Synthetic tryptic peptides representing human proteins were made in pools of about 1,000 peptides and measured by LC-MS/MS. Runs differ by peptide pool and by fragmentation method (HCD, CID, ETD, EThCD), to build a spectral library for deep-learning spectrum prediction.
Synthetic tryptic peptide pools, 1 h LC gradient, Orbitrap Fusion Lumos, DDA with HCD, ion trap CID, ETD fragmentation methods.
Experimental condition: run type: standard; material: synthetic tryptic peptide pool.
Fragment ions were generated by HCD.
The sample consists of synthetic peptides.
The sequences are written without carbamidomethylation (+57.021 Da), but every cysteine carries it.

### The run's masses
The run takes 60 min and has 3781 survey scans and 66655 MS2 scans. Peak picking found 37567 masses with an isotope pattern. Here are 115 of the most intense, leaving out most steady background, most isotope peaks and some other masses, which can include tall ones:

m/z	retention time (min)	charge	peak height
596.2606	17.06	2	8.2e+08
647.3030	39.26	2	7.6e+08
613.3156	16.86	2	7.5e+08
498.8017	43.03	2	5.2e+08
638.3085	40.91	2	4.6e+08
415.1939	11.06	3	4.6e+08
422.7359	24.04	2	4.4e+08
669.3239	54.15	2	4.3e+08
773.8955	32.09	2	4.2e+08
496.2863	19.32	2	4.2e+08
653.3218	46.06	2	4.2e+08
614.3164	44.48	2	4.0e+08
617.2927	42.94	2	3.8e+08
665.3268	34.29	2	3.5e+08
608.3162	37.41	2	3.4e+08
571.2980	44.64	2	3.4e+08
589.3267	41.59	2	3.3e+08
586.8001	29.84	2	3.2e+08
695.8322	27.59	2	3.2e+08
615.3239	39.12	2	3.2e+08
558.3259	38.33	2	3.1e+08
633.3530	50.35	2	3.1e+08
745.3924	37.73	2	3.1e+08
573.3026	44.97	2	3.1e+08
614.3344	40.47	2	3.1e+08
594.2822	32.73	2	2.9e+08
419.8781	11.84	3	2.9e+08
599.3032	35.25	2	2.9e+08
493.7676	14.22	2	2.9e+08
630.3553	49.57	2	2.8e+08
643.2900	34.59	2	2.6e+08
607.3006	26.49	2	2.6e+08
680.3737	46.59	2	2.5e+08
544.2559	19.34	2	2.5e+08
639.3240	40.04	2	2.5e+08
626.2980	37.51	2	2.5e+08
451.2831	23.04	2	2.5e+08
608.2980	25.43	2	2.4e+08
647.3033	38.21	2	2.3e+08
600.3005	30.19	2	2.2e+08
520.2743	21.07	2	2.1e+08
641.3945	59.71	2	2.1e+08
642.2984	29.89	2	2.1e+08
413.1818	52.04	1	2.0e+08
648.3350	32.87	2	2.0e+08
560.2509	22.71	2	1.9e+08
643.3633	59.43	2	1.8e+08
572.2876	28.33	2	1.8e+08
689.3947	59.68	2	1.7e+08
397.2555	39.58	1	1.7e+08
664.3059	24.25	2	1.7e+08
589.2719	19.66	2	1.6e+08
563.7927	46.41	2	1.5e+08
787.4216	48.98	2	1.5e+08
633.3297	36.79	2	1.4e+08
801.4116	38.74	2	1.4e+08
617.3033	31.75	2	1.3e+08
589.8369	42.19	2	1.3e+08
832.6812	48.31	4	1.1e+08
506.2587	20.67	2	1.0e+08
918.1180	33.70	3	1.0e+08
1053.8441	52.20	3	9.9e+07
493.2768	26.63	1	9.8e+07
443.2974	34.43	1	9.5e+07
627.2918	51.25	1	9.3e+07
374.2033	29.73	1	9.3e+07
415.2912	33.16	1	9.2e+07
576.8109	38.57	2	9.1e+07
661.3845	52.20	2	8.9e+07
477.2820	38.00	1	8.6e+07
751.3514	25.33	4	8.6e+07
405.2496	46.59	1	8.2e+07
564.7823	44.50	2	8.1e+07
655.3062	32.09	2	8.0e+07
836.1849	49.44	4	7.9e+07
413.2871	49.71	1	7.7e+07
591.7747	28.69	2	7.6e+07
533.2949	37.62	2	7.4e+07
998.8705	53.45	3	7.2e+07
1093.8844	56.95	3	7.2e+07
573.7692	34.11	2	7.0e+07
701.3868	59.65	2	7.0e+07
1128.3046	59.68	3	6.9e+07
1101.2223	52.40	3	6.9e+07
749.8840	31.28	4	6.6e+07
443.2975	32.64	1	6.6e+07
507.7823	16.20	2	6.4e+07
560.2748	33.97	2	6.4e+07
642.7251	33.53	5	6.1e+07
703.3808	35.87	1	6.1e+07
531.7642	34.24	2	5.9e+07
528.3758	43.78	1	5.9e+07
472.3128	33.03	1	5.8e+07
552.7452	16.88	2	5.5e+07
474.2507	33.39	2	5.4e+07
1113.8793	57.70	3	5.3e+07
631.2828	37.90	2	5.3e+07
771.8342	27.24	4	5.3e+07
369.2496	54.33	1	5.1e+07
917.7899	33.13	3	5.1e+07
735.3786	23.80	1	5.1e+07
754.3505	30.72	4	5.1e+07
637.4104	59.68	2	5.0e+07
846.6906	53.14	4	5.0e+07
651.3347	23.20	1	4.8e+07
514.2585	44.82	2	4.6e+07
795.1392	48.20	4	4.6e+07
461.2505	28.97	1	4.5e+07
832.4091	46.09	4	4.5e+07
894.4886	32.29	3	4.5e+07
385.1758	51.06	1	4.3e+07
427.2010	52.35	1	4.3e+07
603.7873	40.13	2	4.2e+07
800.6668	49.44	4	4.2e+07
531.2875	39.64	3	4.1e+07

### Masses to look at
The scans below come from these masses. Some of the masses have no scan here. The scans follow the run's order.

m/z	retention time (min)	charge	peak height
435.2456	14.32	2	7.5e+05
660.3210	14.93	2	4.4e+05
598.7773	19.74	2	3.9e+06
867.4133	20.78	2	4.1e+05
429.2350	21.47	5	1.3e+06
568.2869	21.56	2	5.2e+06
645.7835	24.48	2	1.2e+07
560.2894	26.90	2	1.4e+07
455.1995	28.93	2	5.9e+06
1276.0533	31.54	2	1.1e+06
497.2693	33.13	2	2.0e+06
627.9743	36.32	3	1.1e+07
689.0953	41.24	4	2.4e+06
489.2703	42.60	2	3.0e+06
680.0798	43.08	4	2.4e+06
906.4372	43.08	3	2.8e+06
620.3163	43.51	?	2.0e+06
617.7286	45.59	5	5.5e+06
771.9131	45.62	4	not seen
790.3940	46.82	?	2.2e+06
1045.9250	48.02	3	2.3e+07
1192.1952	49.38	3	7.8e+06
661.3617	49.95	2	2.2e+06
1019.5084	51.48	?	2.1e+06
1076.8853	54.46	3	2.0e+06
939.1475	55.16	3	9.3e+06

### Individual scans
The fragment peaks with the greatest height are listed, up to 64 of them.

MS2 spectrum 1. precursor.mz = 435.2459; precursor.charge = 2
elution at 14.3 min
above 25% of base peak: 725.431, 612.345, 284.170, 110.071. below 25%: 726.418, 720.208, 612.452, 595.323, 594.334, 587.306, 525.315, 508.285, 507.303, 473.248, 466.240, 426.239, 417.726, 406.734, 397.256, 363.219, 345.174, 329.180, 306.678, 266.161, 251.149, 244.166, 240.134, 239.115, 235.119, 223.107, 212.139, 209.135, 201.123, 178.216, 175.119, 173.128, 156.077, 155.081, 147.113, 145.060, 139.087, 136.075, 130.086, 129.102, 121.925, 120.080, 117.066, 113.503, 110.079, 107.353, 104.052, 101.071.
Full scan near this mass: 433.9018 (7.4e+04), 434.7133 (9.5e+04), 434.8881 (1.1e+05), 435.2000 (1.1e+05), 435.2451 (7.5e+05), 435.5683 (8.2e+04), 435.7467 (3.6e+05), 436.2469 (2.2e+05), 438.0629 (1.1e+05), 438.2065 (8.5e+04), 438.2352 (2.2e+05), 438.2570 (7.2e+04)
Fragment matches:
- 147.113: y1
- 284.170: y2
- 397.256: y3
- 525.315: y4
- 612.345: y5
- 306.678: y5²⁺
- 725.431: y6
- 363.219: y6²⁺
- 406.734: y7²⁺
- 145.060: b2
- 345.174: b4
- 129.102: y1-H2O
- 130.086: y1-NH3
- 266.161: y2-H2O
- 507.303: y4-H2O
- 508.285: y4-NH3
- 594.334: y5-H2O
- 595.323: y5-NH3
- 240.134: b3-H2O
- 117.066: a2
- 426.239: precursor-H2O²⁺
- 173.128: int. SL-CO
- 201.123: int. SL
- 251.149: int. LH
- 329.180: int. LSQ
- 466.240: int. SQLH
- 101.071: imm(Q)
- 110.071: imm(H)
Proposed sequence: GSLSQLHK
Estimated confidence: 99%

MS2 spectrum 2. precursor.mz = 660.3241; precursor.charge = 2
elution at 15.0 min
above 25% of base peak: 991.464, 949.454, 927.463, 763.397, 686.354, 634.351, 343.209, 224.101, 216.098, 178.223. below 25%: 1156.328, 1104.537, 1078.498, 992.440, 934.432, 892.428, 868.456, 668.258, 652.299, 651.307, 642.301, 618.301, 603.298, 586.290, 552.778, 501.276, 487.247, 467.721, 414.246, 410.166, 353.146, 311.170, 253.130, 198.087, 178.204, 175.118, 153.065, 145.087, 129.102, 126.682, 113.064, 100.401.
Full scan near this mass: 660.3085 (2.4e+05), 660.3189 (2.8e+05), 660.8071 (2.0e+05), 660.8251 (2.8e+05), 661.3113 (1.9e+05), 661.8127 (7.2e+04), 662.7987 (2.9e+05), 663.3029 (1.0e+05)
Fragment matches:
- 175.118: y1
- 343.209: y3
- 414.246: y4
- 501.276: y5
- 686.354: y7
- 934.432: y9
- 467.721: y9²⁺
- 991.464: y10
- 1104.537: y11
- 552.778: y11²⁺
- 603.298: y12²⁺
- 216.098: b2
- 487.247: b5
- 927.463: y10-CH4SO
- 198.087: b2-H2O
- 311.170: b3-H2O
- 651.307: precursor-H2O²⁺
Proposed sequence: NTLGTM(+15.99)GQSAPAR
Estimated confidence: 99%

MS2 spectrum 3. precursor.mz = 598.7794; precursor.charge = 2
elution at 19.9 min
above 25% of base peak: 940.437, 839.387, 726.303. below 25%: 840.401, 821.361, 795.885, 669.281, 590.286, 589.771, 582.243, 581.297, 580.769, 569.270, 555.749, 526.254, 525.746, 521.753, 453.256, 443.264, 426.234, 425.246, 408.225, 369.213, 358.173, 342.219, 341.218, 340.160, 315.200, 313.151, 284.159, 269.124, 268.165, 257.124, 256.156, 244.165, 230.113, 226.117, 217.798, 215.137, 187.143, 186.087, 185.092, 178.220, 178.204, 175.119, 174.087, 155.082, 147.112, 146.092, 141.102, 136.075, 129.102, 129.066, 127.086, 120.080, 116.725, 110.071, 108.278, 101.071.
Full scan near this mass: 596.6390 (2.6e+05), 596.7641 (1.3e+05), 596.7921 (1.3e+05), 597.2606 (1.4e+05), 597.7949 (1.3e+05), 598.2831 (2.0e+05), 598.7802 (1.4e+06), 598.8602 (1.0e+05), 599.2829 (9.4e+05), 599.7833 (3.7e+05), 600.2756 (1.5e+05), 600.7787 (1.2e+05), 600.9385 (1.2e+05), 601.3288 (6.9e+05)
Fragment matches:
- 175.119: y1
- 582.243: y4
- 669.281: y5
- 726.303: y6
- 839.387: y7
- 940.437: y8
- 129.066: b2
- 257.124: b3
- 358.173: b4
- 525.746: y9-H2O²⁺
- 340.160: b4-H2O
- 101.071: a2
- 589.771: precursor-H2O²⁺
- 186.087: int. GQ
- 187.143: int. TL-CO
- 215.137: int. TL
- 230.113: int. QT
- 136.075: imm(Y)
- 526.254: y9-H2O²⁺ 13C
- 840.401: y7 13C
Proposed sequence: AGQTLGSEYDR
Estimated confidence: 99%

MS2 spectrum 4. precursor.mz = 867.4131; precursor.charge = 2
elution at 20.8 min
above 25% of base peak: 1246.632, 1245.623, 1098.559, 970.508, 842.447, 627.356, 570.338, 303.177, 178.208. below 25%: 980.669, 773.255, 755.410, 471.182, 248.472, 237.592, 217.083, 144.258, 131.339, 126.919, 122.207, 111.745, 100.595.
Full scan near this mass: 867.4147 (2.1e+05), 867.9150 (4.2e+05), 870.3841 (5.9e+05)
Fragment matches:
- 303.177: y2
- 570.338: y5
- 627.356: y6
- 755.410: y7
- 842.447: y8
- 970.508: y9
- 1098.559: y10
- 1245.623: y11
- 217.083: b2
- 471.182: b5-H2O
- 1246.632: y11 13C
Proposed sequence: SENSAFQQSQGPAVQR
Estimated confidence: 99%

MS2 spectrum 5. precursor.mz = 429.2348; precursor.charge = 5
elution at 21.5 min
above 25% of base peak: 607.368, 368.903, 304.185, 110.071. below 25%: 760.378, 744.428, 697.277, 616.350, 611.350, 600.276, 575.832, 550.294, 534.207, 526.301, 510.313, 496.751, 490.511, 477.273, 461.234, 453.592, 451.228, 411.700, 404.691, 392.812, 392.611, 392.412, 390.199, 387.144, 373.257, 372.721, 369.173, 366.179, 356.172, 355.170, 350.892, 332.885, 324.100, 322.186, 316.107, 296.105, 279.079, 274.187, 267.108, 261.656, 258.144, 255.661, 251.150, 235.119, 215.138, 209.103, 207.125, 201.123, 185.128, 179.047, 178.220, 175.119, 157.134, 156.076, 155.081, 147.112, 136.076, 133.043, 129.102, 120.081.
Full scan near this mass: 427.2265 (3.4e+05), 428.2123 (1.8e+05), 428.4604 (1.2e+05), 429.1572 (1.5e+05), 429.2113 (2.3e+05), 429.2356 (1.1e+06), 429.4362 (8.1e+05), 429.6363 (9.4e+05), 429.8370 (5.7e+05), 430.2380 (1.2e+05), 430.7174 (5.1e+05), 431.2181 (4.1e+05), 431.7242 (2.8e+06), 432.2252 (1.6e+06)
Fragment matches:
- 175.119: y1
- 274.187: y2
- 373.257: y3
- 510.313: y4
- 255.661: y4²⁺
- 607.368: y5
- 304.185: y5²⁺
- 744.428: y6
- 372.721: y6²⁺
- 526.301: y9²⁺
- 575.832: y10²⁺
- 611.350: y11²⁺
- 453.592: y12³⁺
- 477.273: y13³⁺
- 392.412: y17⁵⁺
- 185.128: b2
- 322.186: b3
- 451.228: b4
- 550.294: b5
- 461.234: b8²⁺
- 496.751: b9²⁺
- 157.134: a2
- 207.125: int. HP-CO
- 209.103: int. AH
- 235.119: int. HP
- 251.150: int. LH
- 267.108: int. HE
- 366.179: int. HEV
- 110.071: imm(H)
- 136.076: imm(Y)
Proposed sequence: ALHEVYAHAVLGHHPHVVR
Estimated confidence: 99%

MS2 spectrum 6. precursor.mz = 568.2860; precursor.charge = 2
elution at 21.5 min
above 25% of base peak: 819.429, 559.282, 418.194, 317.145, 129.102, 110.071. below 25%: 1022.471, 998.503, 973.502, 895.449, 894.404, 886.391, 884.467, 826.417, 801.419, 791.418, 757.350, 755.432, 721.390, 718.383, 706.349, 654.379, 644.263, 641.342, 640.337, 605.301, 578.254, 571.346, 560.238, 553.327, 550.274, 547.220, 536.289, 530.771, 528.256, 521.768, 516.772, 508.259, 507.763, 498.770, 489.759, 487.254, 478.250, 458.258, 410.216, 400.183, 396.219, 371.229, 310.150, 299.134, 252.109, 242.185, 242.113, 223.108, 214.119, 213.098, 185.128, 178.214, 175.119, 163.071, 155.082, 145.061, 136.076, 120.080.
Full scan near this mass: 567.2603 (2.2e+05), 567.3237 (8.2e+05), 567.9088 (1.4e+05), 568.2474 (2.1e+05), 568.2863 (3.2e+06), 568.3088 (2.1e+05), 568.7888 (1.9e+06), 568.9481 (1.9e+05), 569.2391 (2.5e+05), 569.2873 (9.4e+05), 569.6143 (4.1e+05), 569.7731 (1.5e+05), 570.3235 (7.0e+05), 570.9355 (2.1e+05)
Fragment matches:
- 163.071: y2
- 317.145: y4
- 418.194: y5
- 1022.471: y10
- 242.185: b2
- 371.229: b3
- 458.258: b4
- 571.346: b5
- 718.383: b6
- 819.429: b7
- 410.216: b7²⁺
- 973.502: b9
- 487.254: b9²⁺
- 530.771: b10²⁺
- 145.061: y2-H2O
- 299.134: y4-H2O
- 400.183: y5-H2O
- 547.220: y6-H2O
- 553.327: b5-H2O
- 654.379: b6-CH4SO
- 755.432: b7-CH4SO
- 801.419: b7-H2O
- 478.250: b9-H2O²⁺
- 521.768: b10-H2O²⁺
- 536.289: precursor-CH4SO²⁺
- 559.282: precursor-H2O²⁺
- 155.082: int. PG
- 242.113: int. PGS
Proposed sequence: LKESLM(+15.99)TPGSG
Estimated confidence: 99%

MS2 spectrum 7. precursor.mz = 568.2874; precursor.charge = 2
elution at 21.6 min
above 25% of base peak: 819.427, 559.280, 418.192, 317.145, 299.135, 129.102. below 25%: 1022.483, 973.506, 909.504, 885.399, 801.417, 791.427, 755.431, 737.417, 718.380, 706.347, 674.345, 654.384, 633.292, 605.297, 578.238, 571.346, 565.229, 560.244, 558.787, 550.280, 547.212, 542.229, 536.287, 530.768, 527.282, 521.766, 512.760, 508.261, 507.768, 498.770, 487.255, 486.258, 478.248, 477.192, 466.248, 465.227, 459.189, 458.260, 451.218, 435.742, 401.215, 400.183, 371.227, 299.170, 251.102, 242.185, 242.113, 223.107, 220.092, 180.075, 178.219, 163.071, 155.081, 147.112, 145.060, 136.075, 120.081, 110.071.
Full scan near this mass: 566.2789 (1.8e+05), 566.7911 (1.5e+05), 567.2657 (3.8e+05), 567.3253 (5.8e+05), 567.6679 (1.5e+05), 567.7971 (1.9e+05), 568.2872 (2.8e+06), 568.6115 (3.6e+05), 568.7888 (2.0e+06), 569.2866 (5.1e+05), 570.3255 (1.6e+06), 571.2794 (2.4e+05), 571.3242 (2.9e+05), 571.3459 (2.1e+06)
Same precursor as scan 6 and at about the same time. The peaks in common include scan 6's b7, b9, b9²⁺, b10²⁺, y2, y4, y5 and y10.
Fragment matches:
- 163.071: y2
- 220.092: y3
- 317.145: y4
- 418.192: y5
- 565.229: y6
- 1022.483: y10
- 242.185: b2
- 371.227: b3
- 458.260: b4
- 571.346: b5
- 718.380: b6
- 819.427: b7
- 973.506: b9
- 487.255: b9²⁺
- 530.768: b10²⁺
- 145.060: y2-H2O
- 299.135: y4-H2O
- 400.183: y5-H2O
- 547.212: y6-H2O
- 654.384: b6-CH4SO
- 755.431: b7-CH4SO
- 801.417: b7-H2O
- 401.215: b7-H2O²⁺
- 909.504: b9-CH4SO
- 478.248: b9-H2O²⁺
- 521.766: b10-H2O²⁺
- 791.427: a7
- 536.287: precursor-CH4SO²⁺
- 559.280: precursor-H2O²⁺
- 155.081: int. PG
- 242.113: int. PGS
Proposed sequence: LKESLM(+15.99)TPGSG
Estimated confidence: 99%

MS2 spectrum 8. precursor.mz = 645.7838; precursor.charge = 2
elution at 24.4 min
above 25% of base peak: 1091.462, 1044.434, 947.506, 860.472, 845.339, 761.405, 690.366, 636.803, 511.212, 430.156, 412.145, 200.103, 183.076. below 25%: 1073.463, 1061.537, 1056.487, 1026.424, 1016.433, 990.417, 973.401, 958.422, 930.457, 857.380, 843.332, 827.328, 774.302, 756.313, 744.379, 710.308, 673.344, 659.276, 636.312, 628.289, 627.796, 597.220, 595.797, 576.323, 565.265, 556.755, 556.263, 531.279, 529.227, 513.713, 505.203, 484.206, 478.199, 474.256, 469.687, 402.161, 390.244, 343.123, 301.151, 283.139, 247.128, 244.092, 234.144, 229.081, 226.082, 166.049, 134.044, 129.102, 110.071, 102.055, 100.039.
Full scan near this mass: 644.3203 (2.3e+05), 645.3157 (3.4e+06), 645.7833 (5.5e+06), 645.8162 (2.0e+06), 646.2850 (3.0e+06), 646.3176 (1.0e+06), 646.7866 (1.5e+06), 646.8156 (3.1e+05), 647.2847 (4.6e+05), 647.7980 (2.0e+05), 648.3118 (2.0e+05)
Fragment matches:
- 134.044: y1
- 247.128: y2
- 756.313: y7
- 990.417: y9
- 1091.462: y10
- 200.103: b2
- 301.151: b3
- 973.401: b9
- 1044.434: b10
- 183.076: b2-NH3
- 283.139: b3-H2O
- 478.199: b9-H2O²⁺
- 1026.424: b10-H2O
- 513.713: b10-H2O²⁺
- 1016.433: a10
- 102.055: imm(E)
- 110.071: imm(H)
Proposed sequence: AQTFSGHEDALD
Estimated confidence: 99%

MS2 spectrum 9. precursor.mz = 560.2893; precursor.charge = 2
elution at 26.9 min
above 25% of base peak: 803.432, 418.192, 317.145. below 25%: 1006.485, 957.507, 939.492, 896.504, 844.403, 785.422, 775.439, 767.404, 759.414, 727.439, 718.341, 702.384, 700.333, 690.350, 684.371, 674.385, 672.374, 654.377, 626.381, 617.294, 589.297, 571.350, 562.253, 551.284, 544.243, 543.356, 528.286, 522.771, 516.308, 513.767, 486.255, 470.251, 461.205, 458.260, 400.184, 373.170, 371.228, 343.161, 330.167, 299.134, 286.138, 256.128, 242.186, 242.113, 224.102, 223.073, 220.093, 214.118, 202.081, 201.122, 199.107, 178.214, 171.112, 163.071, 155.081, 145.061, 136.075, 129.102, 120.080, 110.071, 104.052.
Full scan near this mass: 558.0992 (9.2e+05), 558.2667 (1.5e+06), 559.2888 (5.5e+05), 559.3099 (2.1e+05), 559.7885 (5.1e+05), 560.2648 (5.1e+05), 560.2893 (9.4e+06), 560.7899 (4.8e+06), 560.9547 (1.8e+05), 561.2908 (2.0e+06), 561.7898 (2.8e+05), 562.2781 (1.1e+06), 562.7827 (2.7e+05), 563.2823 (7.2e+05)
Relative to scan 6, this peptide measures about 15.99 Da lighter. Shared peaks include scan 6's b2, b3, b4, y2, y4 and y5. Moved by the same mass, divided by the ion's charge: scan 6's b6 to 702.384, b7 to 803.432, b9 to 957.507, b10²⁺ to 522.771, y10 to 1006.485.
Fragment matches:
- 163.071: y2
- 220.093: y3
- 317.145: y4
- 418.192: y5
- 1006.485: y10
- 242.186: b2
- 371.228: b3
- 458.260: b4
- 702.384: b6
- 803.432: b7
- 957.507: b9
- 522.771: b10²⁺
- 145.061: y2-H2O
- 202.081: y3-H2O
- 299.134: y4-H2O
- 400.184: y5-H2O
- 684.371: b6-H2O
- 785.422: b7-H2O
- 939.492: b9-H2O
- 470.251: b9-H2O²⁺
- 513.767: b10-H2O²⁺
- 674.385: a6
- 775.439: a7
- 551.284: precursor-H2O²⁺
- 155.081: int. PG
- 171.112: int. TP-CO
- 199.107: int. TP
- 201.122: int. SL
- 224.102: int. PGS-H2O
- 242.113: int. PGS
- 256.128: int. TPG
- 330.167: int. ESL
- 343.161: int. TPGS
- 461.205: int. ESLM
- 104.052: imm(M)
Proposed sequence: LKESLMTPGSG
Estimated confidence: 99%

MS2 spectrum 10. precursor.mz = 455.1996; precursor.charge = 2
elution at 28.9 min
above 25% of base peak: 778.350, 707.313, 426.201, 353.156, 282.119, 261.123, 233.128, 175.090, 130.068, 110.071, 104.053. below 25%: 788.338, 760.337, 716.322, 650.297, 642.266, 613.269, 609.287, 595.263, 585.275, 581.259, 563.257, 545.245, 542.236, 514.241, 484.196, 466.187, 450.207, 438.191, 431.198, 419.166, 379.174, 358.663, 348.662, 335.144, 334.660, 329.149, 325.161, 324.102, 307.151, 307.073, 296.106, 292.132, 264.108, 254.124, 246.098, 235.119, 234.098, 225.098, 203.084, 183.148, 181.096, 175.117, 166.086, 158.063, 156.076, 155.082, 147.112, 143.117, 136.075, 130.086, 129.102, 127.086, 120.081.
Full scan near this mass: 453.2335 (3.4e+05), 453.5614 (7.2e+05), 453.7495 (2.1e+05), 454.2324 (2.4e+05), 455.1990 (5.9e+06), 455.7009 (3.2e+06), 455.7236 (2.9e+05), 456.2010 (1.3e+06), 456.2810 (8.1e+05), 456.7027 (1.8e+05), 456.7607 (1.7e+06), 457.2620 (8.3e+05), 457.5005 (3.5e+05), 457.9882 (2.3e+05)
Fragment matches:
- 166.086: y1
- 329.149: y2
- 426.201: y3
- 563.257: y4
- 650.297: y5
- 707.313: y6
- 778.350: y7
- 203.084: b2
- 484.196: b5
- 545.245: y4-H2O
- 760.337: y7-H2O
- 466.187: b5-H2O
- 175.090: a2
- 225.098: int. SH
- 233.128: int. PY-CO
- 235.119: int. HP
- 261.123: int. PY
- 264.108: int. GSH-H2O
- 282.119: int. GSH
- 353.156: int. AGSH
- 379.174: int. GSHP
- 104.053: imm(M)
- 110.071: imm(H)
- 120.081: imm(F)
- 136.075: imm(Y)
Proposed sequence: MAGSHPYF
Estimated confidence: 99%

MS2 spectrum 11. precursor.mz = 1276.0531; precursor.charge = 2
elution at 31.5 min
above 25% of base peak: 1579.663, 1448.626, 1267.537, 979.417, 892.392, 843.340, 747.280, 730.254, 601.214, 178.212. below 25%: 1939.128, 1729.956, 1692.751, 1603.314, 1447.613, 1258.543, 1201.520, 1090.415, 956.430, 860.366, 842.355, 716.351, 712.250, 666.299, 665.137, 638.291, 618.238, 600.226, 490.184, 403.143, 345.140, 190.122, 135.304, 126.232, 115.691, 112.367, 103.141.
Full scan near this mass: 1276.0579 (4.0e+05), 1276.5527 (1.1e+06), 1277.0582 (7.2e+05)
Fragment matches:
- 666.299: y6
- 892.392: y8
- 979.417: y9
- 638.291: y12²⁺
- 1447.613: y14
- 345.140: b3
- 618.238: b6
- 747.280: b7
- 860.366: b8
- 600.226: b6-H2O
- 601.214: b6-NH3
- 730.254: b7-NH3
- 842.355: b8-H2O
- 843.340: b8-NH3
- 956.430: b9-NH3
- 1258.543: b12-H2O
- 1267.537: precursor-NH3²⁺
- 403.143: int. SGEE
Proposed sequence: QESSGEEIIMGDPAQSPESKDSTE
Estimated confidence: 90%

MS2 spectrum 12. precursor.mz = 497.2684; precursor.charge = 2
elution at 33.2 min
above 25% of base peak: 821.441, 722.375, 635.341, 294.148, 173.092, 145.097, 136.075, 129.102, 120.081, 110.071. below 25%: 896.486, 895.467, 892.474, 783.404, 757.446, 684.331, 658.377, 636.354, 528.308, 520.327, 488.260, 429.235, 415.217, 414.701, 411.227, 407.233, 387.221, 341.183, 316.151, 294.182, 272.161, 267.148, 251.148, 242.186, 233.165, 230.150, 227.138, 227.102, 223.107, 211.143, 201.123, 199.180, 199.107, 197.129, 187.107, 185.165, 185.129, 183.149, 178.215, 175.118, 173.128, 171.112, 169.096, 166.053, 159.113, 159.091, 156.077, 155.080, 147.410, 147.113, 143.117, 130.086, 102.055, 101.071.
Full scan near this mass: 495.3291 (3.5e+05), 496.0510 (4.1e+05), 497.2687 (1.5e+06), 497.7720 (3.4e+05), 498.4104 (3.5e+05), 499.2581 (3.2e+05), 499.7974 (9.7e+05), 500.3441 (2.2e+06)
Fragment matches:
- 166.053: y1
- 294.148: y2
- 407.233: y3
- 635.341: y5
- 722.375: y6
- 821.441: y7
- 411.227: y7²⁺
- 892.474: y8
- 173.092: b2
- 272.161: b3
- 102.055: y1-CH4SO
- 230.150: y2-CH4SO
- 658.377: y6-CH4SO
- 757.446: y7-CH4SO
- 155.080: b2-H2O
- 341.183: b4-H2O
- 145.097: a2
- 488.260: precursor-H2O²⁺
- 143.117: int. AV-CO
- 159.113: int. VS-CO
- 169.096: int. VS-H2O
- 171.112: int. AV
- 187.107: int. VS
- 242.186: int. LK
- 316.151: int. SDI
- 415.217: int. VSDI
- 429.235: int. SDIL
- 636.354: y5 13C
Proposed sequence: TAVSDILKM(+15.99)
Estimated confidence: 99%

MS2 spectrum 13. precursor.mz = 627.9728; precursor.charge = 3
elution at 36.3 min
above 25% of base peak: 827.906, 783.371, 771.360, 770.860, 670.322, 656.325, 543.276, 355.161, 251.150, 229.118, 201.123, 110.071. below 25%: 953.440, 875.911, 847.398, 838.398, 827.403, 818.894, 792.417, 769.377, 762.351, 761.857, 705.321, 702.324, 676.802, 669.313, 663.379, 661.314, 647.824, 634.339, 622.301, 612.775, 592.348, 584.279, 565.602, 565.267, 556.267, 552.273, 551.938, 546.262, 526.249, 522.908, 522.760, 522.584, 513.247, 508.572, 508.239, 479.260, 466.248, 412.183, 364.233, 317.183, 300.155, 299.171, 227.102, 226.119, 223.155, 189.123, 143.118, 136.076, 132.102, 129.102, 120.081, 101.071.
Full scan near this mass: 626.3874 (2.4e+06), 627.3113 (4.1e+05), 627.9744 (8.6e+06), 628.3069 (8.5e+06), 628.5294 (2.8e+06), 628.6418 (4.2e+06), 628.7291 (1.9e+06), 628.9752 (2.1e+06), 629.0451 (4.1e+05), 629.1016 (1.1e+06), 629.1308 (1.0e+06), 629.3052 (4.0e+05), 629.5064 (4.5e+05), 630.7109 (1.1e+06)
Fragment matches:
- 132.102: y1
- 189.123: y2
- 317.183: y3
- 543.276: y5
- 838.398: y8
- 953.440: y9
- 702.324: y13²⁺
- 770.860: y14²⁺
- 827.403: y15²⁺
- 551.938: y15³⁺
- 229.118: b2
- 479.260: b4
- 592.348: b5
- 663.379: b6
- 792.417: b7
- 522.760: b9²⁺
- 670.322: b12²⁺
- 783.371: b14²⁺
- 847.398: b15²⁺
- 875.911: b16²⁺
- 299.171: y3-H2O
- 300.155: y3-NH3
- 526.249: y5-NH3
- 761.857: y14-H2O²⁺
- 762.351: y14-NH3²⁺
- 818.894: y15-NH3²⁺
- 661.314: b12-H2O²⁺
- 201.123: a2
- 622.301: precursor-NH3³⁺
- 223.155: int. LH-CO
- 227.102: int. PE
- 251.150: int. LH
- 355.161: int. PEQ
- 364.233: int. ILH
- 412.183: int. PEQG
- 101.071: imm(Q)
- 110.071: imm(H)
- 552.273: y15³⁺ 13C
- 771.360: y14²⁺ 13C
- 827.906: y15²⁺ 13C
Proposed sequence: DILHLAEHDGTHPEQGL
Estimated confidence: 99%

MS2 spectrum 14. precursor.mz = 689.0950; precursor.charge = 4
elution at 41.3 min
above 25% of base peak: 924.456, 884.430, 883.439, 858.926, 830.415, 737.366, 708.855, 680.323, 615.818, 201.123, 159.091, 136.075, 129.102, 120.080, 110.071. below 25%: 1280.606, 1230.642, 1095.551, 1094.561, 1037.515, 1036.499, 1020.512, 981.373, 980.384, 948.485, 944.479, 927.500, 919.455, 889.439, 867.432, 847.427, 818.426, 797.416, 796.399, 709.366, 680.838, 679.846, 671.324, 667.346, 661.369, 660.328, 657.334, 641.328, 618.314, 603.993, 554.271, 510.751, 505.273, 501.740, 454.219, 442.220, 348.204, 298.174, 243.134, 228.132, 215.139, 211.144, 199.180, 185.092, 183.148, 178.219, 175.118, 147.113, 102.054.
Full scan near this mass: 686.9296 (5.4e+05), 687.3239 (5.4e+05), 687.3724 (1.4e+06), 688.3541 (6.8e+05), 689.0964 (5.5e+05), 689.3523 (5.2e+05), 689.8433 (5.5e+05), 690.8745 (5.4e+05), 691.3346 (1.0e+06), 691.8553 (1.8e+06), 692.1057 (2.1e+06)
Fragment matches:
- 175.118: y1
- 883.439: y9
- 442.220: y9²⁺
- 1020.512: y10
- 510.751: y10²⁺
- 1230.642: y12
- 615.818: y12²⁺
- 708.855: y13²⁺
- 737.366: y14²⁺
- 830.415: y15²⁺
- 858.926: y16²⁺
- 554.271: b5
- 667.346: b6
- 796.399: b7
- 867.432: b8
- 924.456: b9
- 1037.515: b10
- 1094.561: b11
- 1280.606: b12
- 501.740: y10-H2O²⁺
- 454.219: b9-NH3²⁺
- 660.328: b13-H2O²⁺
- 183.148: int. PL-CO
- 211.144: int. PL
- 215.139: int. LE-CO
- 228.132: int. GLG
- 243.134: int. LE
- 348.204: int. PLH
- 102.054: imm(E)
- 110.071: imm(H)
- 159.091: imm(W)
- 709.366: y13²⁺ 13C
- 884.430: y9 13C
- 1095.551: b11 13C
Proposed sequence: PRQGDLEAGLGWGWPLHPGSNQGAPR
Estimated confidence: 99%

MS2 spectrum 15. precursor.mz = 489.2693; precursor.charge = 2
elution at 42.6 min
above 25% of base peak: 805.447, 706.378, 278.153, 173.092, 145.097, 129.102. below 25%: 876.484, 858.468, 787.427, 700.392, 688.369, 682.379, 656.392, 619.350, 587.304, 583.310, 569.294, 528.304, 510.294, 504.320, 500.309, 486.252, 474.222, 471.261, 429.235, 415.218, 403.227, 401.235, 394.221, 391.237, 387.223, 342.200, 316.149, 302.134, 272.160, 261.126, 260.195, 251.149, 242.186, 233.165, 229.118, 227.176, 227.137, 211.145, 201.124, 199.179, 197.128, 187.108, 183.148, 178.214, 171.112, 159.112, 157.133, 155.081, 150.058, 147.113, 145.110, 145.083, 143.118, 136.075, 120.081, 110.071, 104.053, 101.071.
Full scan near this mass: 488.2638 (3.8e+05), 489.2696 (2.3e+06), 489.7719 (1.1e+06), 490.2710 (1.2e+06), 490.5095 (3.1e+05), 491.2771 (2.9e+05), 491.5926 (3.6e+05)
Compared with scan 12, this peptide measures about 16.00 Da lighter. The peaks in common include scan 12's b2 and b3. Shifted by that mass: that scan's y1 to 150.058, y2 to 278.153, y3 to 391.237, y5 to 619.350, y6 to 706.378.
Fragment matches:
- 150.058: y1
- 278.153: y2
- 391.237: y3
- 504.320: y4
- 619.350: y5
- 706.378: y6
- 805.447: y7
- 403.227: y7²⁺
- 876.484: y8
- 173.092: b2
- 272.160: b3
- 474.222: b5
- 587.304: b6
- 700.392: b7
- 261.126: y2-NH3
- 688.369: y6-H2O
- 394.221: y7-H2O²⁺
- 858.468: y8-H2O
- 155.081: b2-H2O
- 569.294: b6-H2O
- 682.379: b7-H2O
- 145.097: a2
- 143.118: int. AV-CO
- 159.112: int. VS-CO
- 171.112: int. AV
- 187.108: int. VS
- 199.179: int. IL-CO
- 201.124: int. DI-CO
- 227.176: int. IL
- 229.118: int. DI
- 242.186: int. LK
- 302.134: int. VSD
- 316.149: int. SDI
- 342.200: int. DIL
- 415.218: int. VSDI
- 429.235: int. SDIL
- 104.053: imm(M)
Proposed sequence: TAVSDILKM
Estimated confidence: 99%

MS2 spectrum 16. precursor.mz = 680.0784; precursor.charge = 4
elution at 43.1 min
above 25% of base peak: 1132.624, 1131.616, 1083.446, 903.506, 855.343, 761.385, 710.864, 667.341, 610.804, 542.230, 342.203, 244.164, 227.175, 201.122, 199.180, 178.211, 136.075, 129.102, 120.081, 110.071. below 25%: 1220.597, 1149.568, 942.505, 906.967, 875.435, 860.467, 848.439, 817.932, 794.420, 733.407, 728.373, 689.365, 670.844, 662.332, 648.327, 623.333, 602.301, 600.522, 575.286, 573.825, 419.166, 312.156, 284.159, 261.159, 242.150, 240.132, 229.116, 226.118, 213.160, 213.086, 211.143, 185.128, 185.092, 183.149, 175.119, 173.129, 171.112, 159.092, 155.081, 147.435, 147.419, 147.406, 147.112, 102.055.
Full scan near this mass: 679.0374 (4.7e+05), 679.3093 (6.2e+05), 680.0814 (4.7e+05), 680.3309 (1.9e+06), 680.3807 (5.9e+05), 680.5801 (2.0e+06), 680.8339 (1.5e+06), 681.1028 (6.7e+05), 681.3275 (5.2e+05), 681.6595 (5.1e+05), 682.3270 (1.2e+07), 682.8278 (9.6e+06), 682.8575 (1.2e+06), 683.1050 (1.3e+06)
Fragment matches:
- 648.327: y5
- 761.385: y6
- 860.467: y7
- 1149.568: y10
- 575.286: y10²⁺
- 1220.597: y11
- 610.804: y11²⁺
- 667.341: y12²⁺
- 710.864: y13²⁺
- 817.932: y15²⁺
- 875.435: y16²⁺
- 855.343: b8
- 1083.446: b10
- 542.230: b10²⁺
- 242.150: y2-H2O
- 602.301: y11-NH3²⁺
- 419.166: b8-H2O²⁺
- 342.203: int. LDI
- 102.055: imm(E)
- 110.071: imm(H)
Proposed sequence: GNHLCGSELDITSLASDSVLNHHQL
Estimated confidence: 90%

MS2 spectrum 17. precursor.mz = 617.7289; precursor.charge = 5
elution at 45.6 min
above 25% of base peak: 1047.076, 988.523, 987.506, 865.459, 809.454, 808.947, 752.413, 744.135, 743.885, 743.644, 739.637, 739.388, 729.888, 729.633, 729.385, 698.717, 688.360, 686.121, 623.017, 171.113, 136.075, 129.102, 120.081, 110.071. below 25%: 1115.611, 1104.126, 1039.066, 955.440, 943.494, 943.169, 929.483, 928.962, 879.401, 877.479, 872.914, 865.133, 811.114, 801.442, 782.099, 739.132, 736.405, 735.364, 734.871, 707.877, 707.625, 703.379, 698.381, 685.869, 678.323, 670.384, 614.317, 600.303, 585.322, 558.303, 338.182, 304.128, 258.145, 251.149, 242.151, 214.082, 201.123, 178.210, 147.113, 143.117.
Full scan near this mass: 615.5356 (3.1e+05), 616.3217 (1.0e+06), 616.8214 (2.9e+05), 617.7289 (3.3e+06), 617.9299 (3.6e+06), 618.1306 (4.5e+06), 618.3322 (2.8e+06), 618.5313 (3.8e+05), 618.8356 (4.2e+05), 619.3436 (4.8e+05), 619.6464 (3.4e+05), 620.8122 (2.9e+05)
Fragment matches:
- 147.113: y1
- 688.360: y6
- 801.442: y7
- 987.506: y9
- 1115.611: y10
- 558.303: y10²⁺
- 752.413: y13²⁺
- 808.947: y14²⁺
- 877.479: y15²⁺
- 585.322: y15³⁺
- 623.017: y16³⁺
- 1047.076: y18²⁺
- 698.381: y18³⁺
- 865.133: y22³⁺
- 943.169: y24³⁺
- 171.113: b2
- 258.145: b3
- 879.401: b8
- 734.871: b13²⁺
- 928.962: b16²⁺
- 129.102: y1-H2O
- 743.885: y13-NH3²⁺
- 143.117: a2
- 614.317: precursor-NH3⁵⁺
- 242.151: int. QI
- 251.149: int. HL
- 338.182: int. SHL
- 110.071: imm(H)
- 120.081: imm(F)
- 136.075: imm(Y)
- 698.717: y18³⁺ 13C
- 735.364: b13²⁺ 13C
- 809.454: y14²⁺ 13C
- 943.494: y24³⁺ 13C
- 988.523: y9 13C
Proposed sequence: LGSSFYSHLPELHIFQIKGEIGNQLEK
Estimated confidence: 99%

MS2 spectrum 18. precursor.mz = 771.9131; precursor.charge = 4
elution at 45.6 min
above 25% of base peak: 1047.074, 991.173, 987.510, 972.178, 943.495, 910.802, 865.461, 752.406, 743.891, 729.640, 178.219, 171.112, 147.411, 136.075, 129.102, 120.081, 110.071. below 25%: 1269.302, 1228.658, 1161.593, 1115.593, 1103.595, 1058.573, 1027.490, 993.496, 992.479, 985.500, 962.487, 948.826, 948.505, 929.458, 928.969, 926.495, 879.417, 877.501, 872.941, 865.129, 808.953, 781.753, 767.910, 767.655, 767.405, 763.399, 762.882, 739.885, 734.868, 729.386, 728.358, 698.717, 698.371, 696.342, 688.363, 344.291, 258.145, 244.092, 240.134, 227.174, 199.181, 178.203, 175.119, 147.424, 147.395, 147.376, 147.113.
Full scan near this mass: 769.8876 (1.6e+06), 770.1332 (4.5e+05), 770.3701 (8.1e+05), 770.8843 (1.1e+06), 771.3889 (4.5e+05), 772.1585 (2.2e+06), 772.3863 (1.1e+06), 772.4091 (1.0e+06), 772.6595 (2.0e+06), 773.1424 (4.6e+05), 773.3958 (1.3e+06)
Same neutral mass as scan 17, at another charge and at about the same time. The peaks in common include that scan's y6, y9, y10, y13²⁺, y14²⁺, y18²⁺, y18³⁺ and y22³⁺.
Fragment matches:
- 147.113: y1
- 688.363: y6
- 987.510: y9
- 1115.593: y10
- 1228.658: y11
- 752.406: y13²⁺
- 808.953: y14²⁺
- 877.501: y15²⁺
- 1047.074: y18²⁺
- 698.371: y18³⁺
- 1103.595: y19²⁺
- 781.753: y20³⁺
- 865.129: y22³⁺
- 972.178: y25³⁺
- 729.386: y25⁴⁺
- 991.173: y26³⁺
- 171.112: b2
- 258.145: b3
- 879.417: b8
- 992.479: b9
- 734.868: b13²⁺
- 928.969: b16²⁺
- 985.500: b17²⁺
- 129.102: y1-H2O
- 743.891: y13-NH3²⁺
- 240.134: b3-H2O
- 767.405: precursor-H2O⁴⁺
- 767.655: precursor-NH3⁴⁺
- 110.071: imm(H)
- 120.081: imm(F)
- 136.075: imm(Y)
- 698.717: y18³⁺ 13C
- 729.640: y25⁴⁺ 13C
- 767.910: precursor-NH3⁴⁺ 13C
- 929.458: b16²⁺ 13C
- 993.496: b9 13C
Proposed sequence: LGSSFYSHLPELHIFQIKGEIGNQLEK
Estimated confidence: 99%

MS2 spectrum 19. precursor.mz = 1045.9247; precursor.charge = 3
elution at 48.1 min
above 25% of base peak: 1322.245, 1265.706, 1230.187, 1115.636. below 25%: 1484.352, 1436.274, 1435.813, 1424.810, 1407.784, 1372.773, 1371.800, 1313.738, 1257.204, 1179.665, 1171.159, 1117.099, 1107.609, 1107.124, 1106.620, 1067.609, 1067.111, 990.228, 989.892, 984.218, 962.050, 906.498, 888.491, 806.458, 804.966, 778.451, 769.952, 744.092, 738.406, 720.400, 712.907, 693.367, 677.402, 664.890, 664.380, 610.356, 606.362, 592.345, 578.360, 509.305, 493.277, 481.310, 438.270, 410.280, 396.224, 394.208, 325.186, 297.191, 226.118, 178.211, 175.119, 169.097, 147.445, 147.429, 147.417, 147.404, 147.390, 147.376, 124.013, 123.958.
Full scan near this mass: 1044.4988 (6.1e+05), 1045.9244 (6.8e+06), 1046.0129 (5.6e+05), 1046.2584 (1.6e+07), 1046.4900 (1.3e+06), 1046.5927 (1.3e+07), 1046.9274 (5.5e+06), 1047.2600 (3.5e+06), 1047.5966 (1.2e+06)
Fragment matches:
- 175.119: y1
- 664.380: y12²⁺
- 1424.810: y13
- 712.907: y13²⁺
- 804.966: y15²⁺
- 962.050: y17²⁺
- 1067.111: y19²⁺
- 1115.636: y20²⁺
- 1179.665: y21²⁺
- 1230.187: y22²⁺
- 1265.706: y23²⁺
- 1322.245: y24²⁺
- 1371.800: y25²⁺
- 1435.813: y26²⁺
- 1484.352: y27²⁺
- 989.892: y27³⁺
- 169.097: b2
- 394.208: b4
- 493.277: b5
- 606.362: b6
- 677.402: b7
- 778.451: b8
- 906.498: b9
- 1407.784: y13-NH3
- 1107.124: y20-NH3²⁺
- 1171.159: y21-NH3²⁺
- 1257.204: y23-NH3²⁺
- 1313.738: y24-NH3²⁺
- 888.491: b9-H2O
- 1372.773: b26-H2O²⁺
- 578.360: a6
- 226.118: int. PQ
- 325.186: int. PQV
- 396.224: int. APQV
- 438.270: int. PQVL
- 509.305: int. PQVLA
- 610.356: int. PQVLAT
- 693.367: int. PPLWQA
- 664.890: y12²⁺ 13C
- 990.228: y27³⁺ 13C
- 1067.609: y19²⁺ 13C
- 1107.609: y20-NH3²⁺ 13C
Proposed sequence: PAPQVLATQPPLWQALPPPPPLRQAPQAR
Estimated confidence: 99%

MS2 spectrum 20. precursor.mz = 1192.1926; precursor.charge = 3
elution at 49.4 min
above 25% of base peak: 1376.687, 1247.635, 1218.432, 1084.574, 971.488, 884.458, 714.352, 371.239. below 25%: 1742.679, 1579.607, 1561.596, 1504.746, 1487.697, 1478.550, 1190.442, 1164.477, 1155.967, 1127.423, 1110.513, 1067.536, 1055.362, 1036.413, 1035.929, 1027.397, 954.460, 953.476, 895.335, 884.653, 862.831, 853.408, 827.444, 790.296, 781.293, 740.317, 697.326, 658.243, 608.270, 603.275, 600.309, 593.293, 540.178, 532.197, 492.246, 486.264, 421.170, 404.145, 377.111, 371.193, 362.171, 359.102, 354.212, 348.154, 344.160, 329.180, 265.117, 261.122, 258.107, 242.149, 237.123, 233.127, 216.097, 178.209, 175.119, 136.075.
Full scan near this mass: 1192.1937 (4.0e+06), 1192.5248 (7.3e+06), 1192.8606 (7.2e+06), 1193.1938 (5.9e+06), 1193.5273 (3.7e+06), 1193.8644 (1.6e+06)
Fragment matches:
- 175.119: y1
- 371.239: y3
- 486.264: y4
- 600.309: y5
- 714.352: y6
- 827.444: y7
- 884.458: y8
- 971.488: y9
- 1084.574: y10
- 1247.635: y11
- 1376.687: y12
- 1504.746: y13
- 377.111: b3
- 540.178: b4
- 895.335: b7
- 1055.362: b8
- 1218.432: b9
- 658.243: b10²⁺
- 1478.550: b11
- 1579.607: b12
- 790.296: b12²⁺
- 1742.679: b13
- 1035.929: b16²⁺
- 1164.477: b18²⁺
- 354.212: y3-NH3
- 697.326: y6-NH3
- 953.476: y9-H2O
- 954.460: y9-NH3
- 1067.536: y10-NH3
- 1487.697: y13-NH3
- 359.102: b3-H2O
- 1561.596: b12-H2O
- 781.293: b12-H2O²⁺
- 862.831: b13-H2O²⁺
- 1027.397: b16-NH3²⁺
- 1155.967: b18-NH3²⁺
- 1190.442: a9
- 216.097: int. TN
- 233.127: int. YP-CO
- 237.123: int. YT-CO
- 242.149: int. LQ
- 258.107: int. QE
- 261.122: int. YP
- 265.117: int. YT
- 329.180: int. TNL
- 344.160: int. PYT-H2O
- 362.171: int. PYT
- 371.193: int. LQE
- 421.170: int. QEY
- 492.246: int. YTNL
- 532.197: int. AHCY
- 740.317: int. PYTYTN
- 136.075: imm(Y)
- 1036.413: b16²⁺ 13C
Proposed sequence: DTCYFAHCYPYTYTNLQEYLSGINNDPVR
Estimated confidence: 99%

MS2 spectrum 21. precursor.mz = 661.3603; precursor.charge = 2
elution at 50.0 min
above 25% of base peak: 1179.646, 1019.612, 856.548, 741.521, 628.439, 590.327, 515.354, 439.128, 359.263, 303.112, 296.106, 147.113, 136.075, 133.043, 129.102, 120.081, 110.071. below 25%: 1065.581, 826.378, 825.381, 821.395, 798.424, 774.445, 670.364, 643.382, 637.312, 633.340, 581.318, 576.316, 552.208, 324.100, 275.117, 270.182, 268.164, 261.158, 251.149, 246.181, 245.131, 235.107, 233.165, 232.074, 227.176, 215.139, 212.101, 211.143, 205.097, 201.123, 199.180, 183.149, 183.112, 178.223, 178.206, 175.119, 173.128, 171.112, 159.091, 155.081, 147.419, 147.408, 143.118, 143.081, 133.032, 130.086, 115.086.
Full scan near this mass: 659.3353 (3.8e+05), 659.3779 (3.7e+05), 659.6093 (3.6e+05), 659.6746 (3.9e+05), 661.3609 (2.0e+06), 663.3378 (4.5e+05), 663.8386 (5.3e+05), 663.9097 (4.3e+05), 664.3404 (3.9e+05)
Fragment matches:
- 147.113: y1
- 246.181: y2
- 359.263: y3
- 515.354: y5
- 628.439: y6
- 741.521: y7
- 856.548: y8
- 1019.612: y9
- 1179.646: y10
- 590.327: y10²⁺
- 143.081: b2
- 303.112: b3
- 129.102: y1-H2O
- 130.086: y1-NH3
- 581.318: y10-H2O²⁺
- 115.086: a2
- 275.117: a3
- 143.118: int. LG-CO
- 171.112: int. LG
- 199.180: int. LL-CO
- 227.176: int. LL
- 232.074: int. AC
- 270.182: int. LGV
- 296.106: int. CY-CO
- 324.100: int. CY
- 439.128: int. CYD
- 552.208: int. CYDL
- 133.043: imm(C(cam))
- 136.075: imm(Y)
Proposed sequence: AACYDLLGVLVK
Estimated confidence: 99%

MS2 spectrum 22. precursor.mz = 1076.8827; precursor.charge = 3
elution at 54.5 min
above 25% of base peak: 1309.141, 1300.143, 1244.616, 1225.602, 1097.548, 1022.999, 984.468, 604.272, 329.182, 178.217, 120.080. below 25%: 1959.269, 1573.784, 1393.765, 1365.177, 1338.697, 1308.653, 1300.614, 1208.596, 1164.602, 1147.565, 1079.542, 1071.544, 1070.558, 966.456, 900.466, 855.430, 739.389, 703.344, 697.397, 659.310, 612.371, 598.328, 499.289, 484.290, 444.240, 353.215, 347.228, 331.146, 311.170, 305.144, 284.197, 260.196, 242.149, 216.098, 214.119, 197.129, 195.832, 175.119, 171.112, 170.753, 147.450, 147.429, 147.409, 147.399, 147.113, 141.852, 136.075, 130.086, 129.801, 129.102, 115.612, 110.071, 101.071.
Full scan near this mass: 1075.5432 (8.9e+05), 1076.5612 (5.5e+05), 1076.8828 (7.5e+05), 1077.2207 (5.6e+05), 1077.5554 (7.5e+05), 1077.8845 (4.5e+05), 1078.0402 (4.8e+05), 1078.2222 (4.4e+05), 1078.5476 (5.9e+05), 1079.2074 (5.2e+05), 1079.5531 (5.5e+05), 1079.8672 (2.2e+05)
Fragment matches:
- 147.113: y1
- 260.196: y2
- 347.228: y3
- 484.290: y4
- 598.328: y5
- 855.430: y7
- 984.468: y8
- 1097.548: y9
- 1225.602: y10
- 1338.697: y11
- 1022.999: y18²⁺
- 1079.542: y19²⁺
- 1164.602: y21²⁺
- 1244.616: y22²⁺
- 1308.653: y23²⁺
- 1365.177: y24²⁺
- 171.112: b2
- 284.197: b3
- 499.289: b5
- 612.371: b6
- 900.466: b8
- 1070.558: b10
- 129.102: y1-H2O
- 130.086: y1-NH3
- 966.456: y8-H2O
- 1208.596: y10-NH3
- 1300.143: y23-NH3²⁺
- 353.215: b4-H2O
- 216.098: int. SQ
- 242.149: int. QL
- 311.170: int. LSQ-H2O
- 329.182: int. LSQ
- 331.146: int. CGL
- 101.071: imm(Q)
- 110.071: imm(H)
- 120.080: imm(F)
- 1071.544: b10 13C
- 1309.141: y23²⁺ 13C
Proposed sequence: VALSQLQCGLLGSAEQSFLQLEQENHSLK as its M+1 isotope
Estimated confidence: 90%

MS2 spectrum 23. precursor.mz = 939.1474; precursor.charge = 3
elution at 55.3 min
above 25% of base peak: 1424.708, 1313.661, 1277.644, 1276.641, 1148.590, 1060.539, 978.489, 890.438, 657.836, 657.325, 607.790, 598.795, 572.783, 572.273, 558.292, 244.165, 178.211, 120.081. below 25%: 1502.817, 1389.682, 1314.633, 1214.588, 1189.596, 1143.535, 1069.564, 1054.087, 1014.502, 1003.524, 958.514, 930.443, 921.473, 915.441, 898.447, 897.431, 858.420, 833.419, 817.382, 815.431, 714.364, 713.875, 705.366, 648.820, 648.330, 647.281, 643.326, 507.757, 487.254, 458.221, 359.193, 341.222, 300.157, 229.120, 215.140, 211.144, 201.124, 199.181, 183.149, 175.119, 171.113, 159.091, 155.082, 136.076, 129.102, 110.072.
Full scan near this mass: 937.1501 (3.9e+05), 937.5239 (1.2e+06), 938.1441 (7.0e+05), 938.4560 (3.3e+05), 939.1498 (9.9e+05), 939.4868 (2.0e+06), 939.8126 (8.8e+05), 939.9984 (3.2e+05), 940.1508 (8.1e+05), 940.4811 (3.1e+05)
Fragment matches:
- 244.165: y2
- 359.193: y3
- 487.254: y4
- 558.292: y5
- 705.366: y6
- 833.419: y7
- 890.438: y8
- 1003.524: y9
- 1060.539: y10
- 1189.596: y11
- 1276.641: y12
- 1389.682: y13
- 1502.817: y14
- 915.441: b9
- 458.221: b9²⁺
- 1014.502: b10
- 507.757: b10²⁺
- 1143.535: b11
- 572.273: b11²⁺
- 1214.588: b12
- 607.790: b12²⁺
- 1313.661: b13
- 657.325: b13²⁺
- 713.875: b14²⁺
- 129.102: y1-H2O
- 815.431: y7-H2O
- 897.431: b9-H2O
- 598.795: b12-H2O²⁺
- 648.330: b13-H2O²⁺
- 648.820: b13-NH3²⁺
- 898.447: b18-NH3²⁺
- 1277.644: b25-H2O²⁺
- 171.113: int. AV
- 201.124: int. SL
- 229.120: int. VE
- 300.157: int. VEA
- 110.072: imm(H)
- 120.081: imm(F)
- 572.783: b11²⁺ 13C
- 657.836: b13²⁺ 13C
- 714.364: b14²⁺ 13C
Proposed sequence: QFHGSASSLVEAVLISEGLGQFAQDPK
Estimated confidence: 99%

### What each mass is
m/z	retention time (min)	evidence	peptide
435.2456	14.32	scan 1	GSLSQLHK
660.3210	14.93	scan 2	NTLGTM(+15.99)GQSAPAR
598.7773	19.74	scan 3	AGQTLGSEYDR
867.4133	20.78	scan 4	SENSAFQQSQGPAVQR
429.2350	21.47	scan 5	ALHEVYAHAVLGHHPHVVR
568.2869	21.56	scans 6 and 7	LKESLM(+15.99)TPGSG
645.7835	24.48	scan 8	AQTFSGHEDALD
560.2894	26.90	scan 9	LKESLMTPGSG
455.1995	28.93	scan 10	MAGSHPYF
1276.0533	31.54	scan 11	QESSGEEIIMGDPAQSPESKDSTE
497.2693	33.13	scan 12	TAVSDILKM(+15.99)
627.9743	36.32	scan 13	DILHLAEHDGTHPEQGL
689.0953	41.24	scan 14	PRQGDLEAGLGWGWPLHPGSNQGAPR
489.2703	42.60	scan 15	TAVSDILKM
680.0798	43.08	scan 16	GNHLCGSELDITSLASDSVLNHHQL
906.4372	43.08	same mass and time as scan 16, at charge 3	GNHLCGSELDITSLASDSVLNHHQL
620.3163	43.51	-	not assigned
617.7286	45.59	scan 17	LGSSFYSHLPELHIFQIKGEIGNQLEK
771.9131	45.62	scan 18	LGSSFYSHLPELHIFQIKGEIGNQLEK
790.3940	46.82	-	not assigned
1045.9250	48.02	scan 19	PAPQVLATQPPLWQALPPPPPLRQAPQAR
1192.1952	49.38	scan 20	DTCYFAHCYPYTYTNLQEYLSGINNDPVR
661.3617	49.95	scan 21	AACYDLLGVLVK
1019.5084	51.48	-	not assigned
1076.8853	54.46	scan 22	VALSQLQCGLLGSAEQSFLQLEQENHSLK as its M+1 isotope
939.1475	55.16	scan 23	QFHGSASSLVEAVLISEGLGQFAQDPK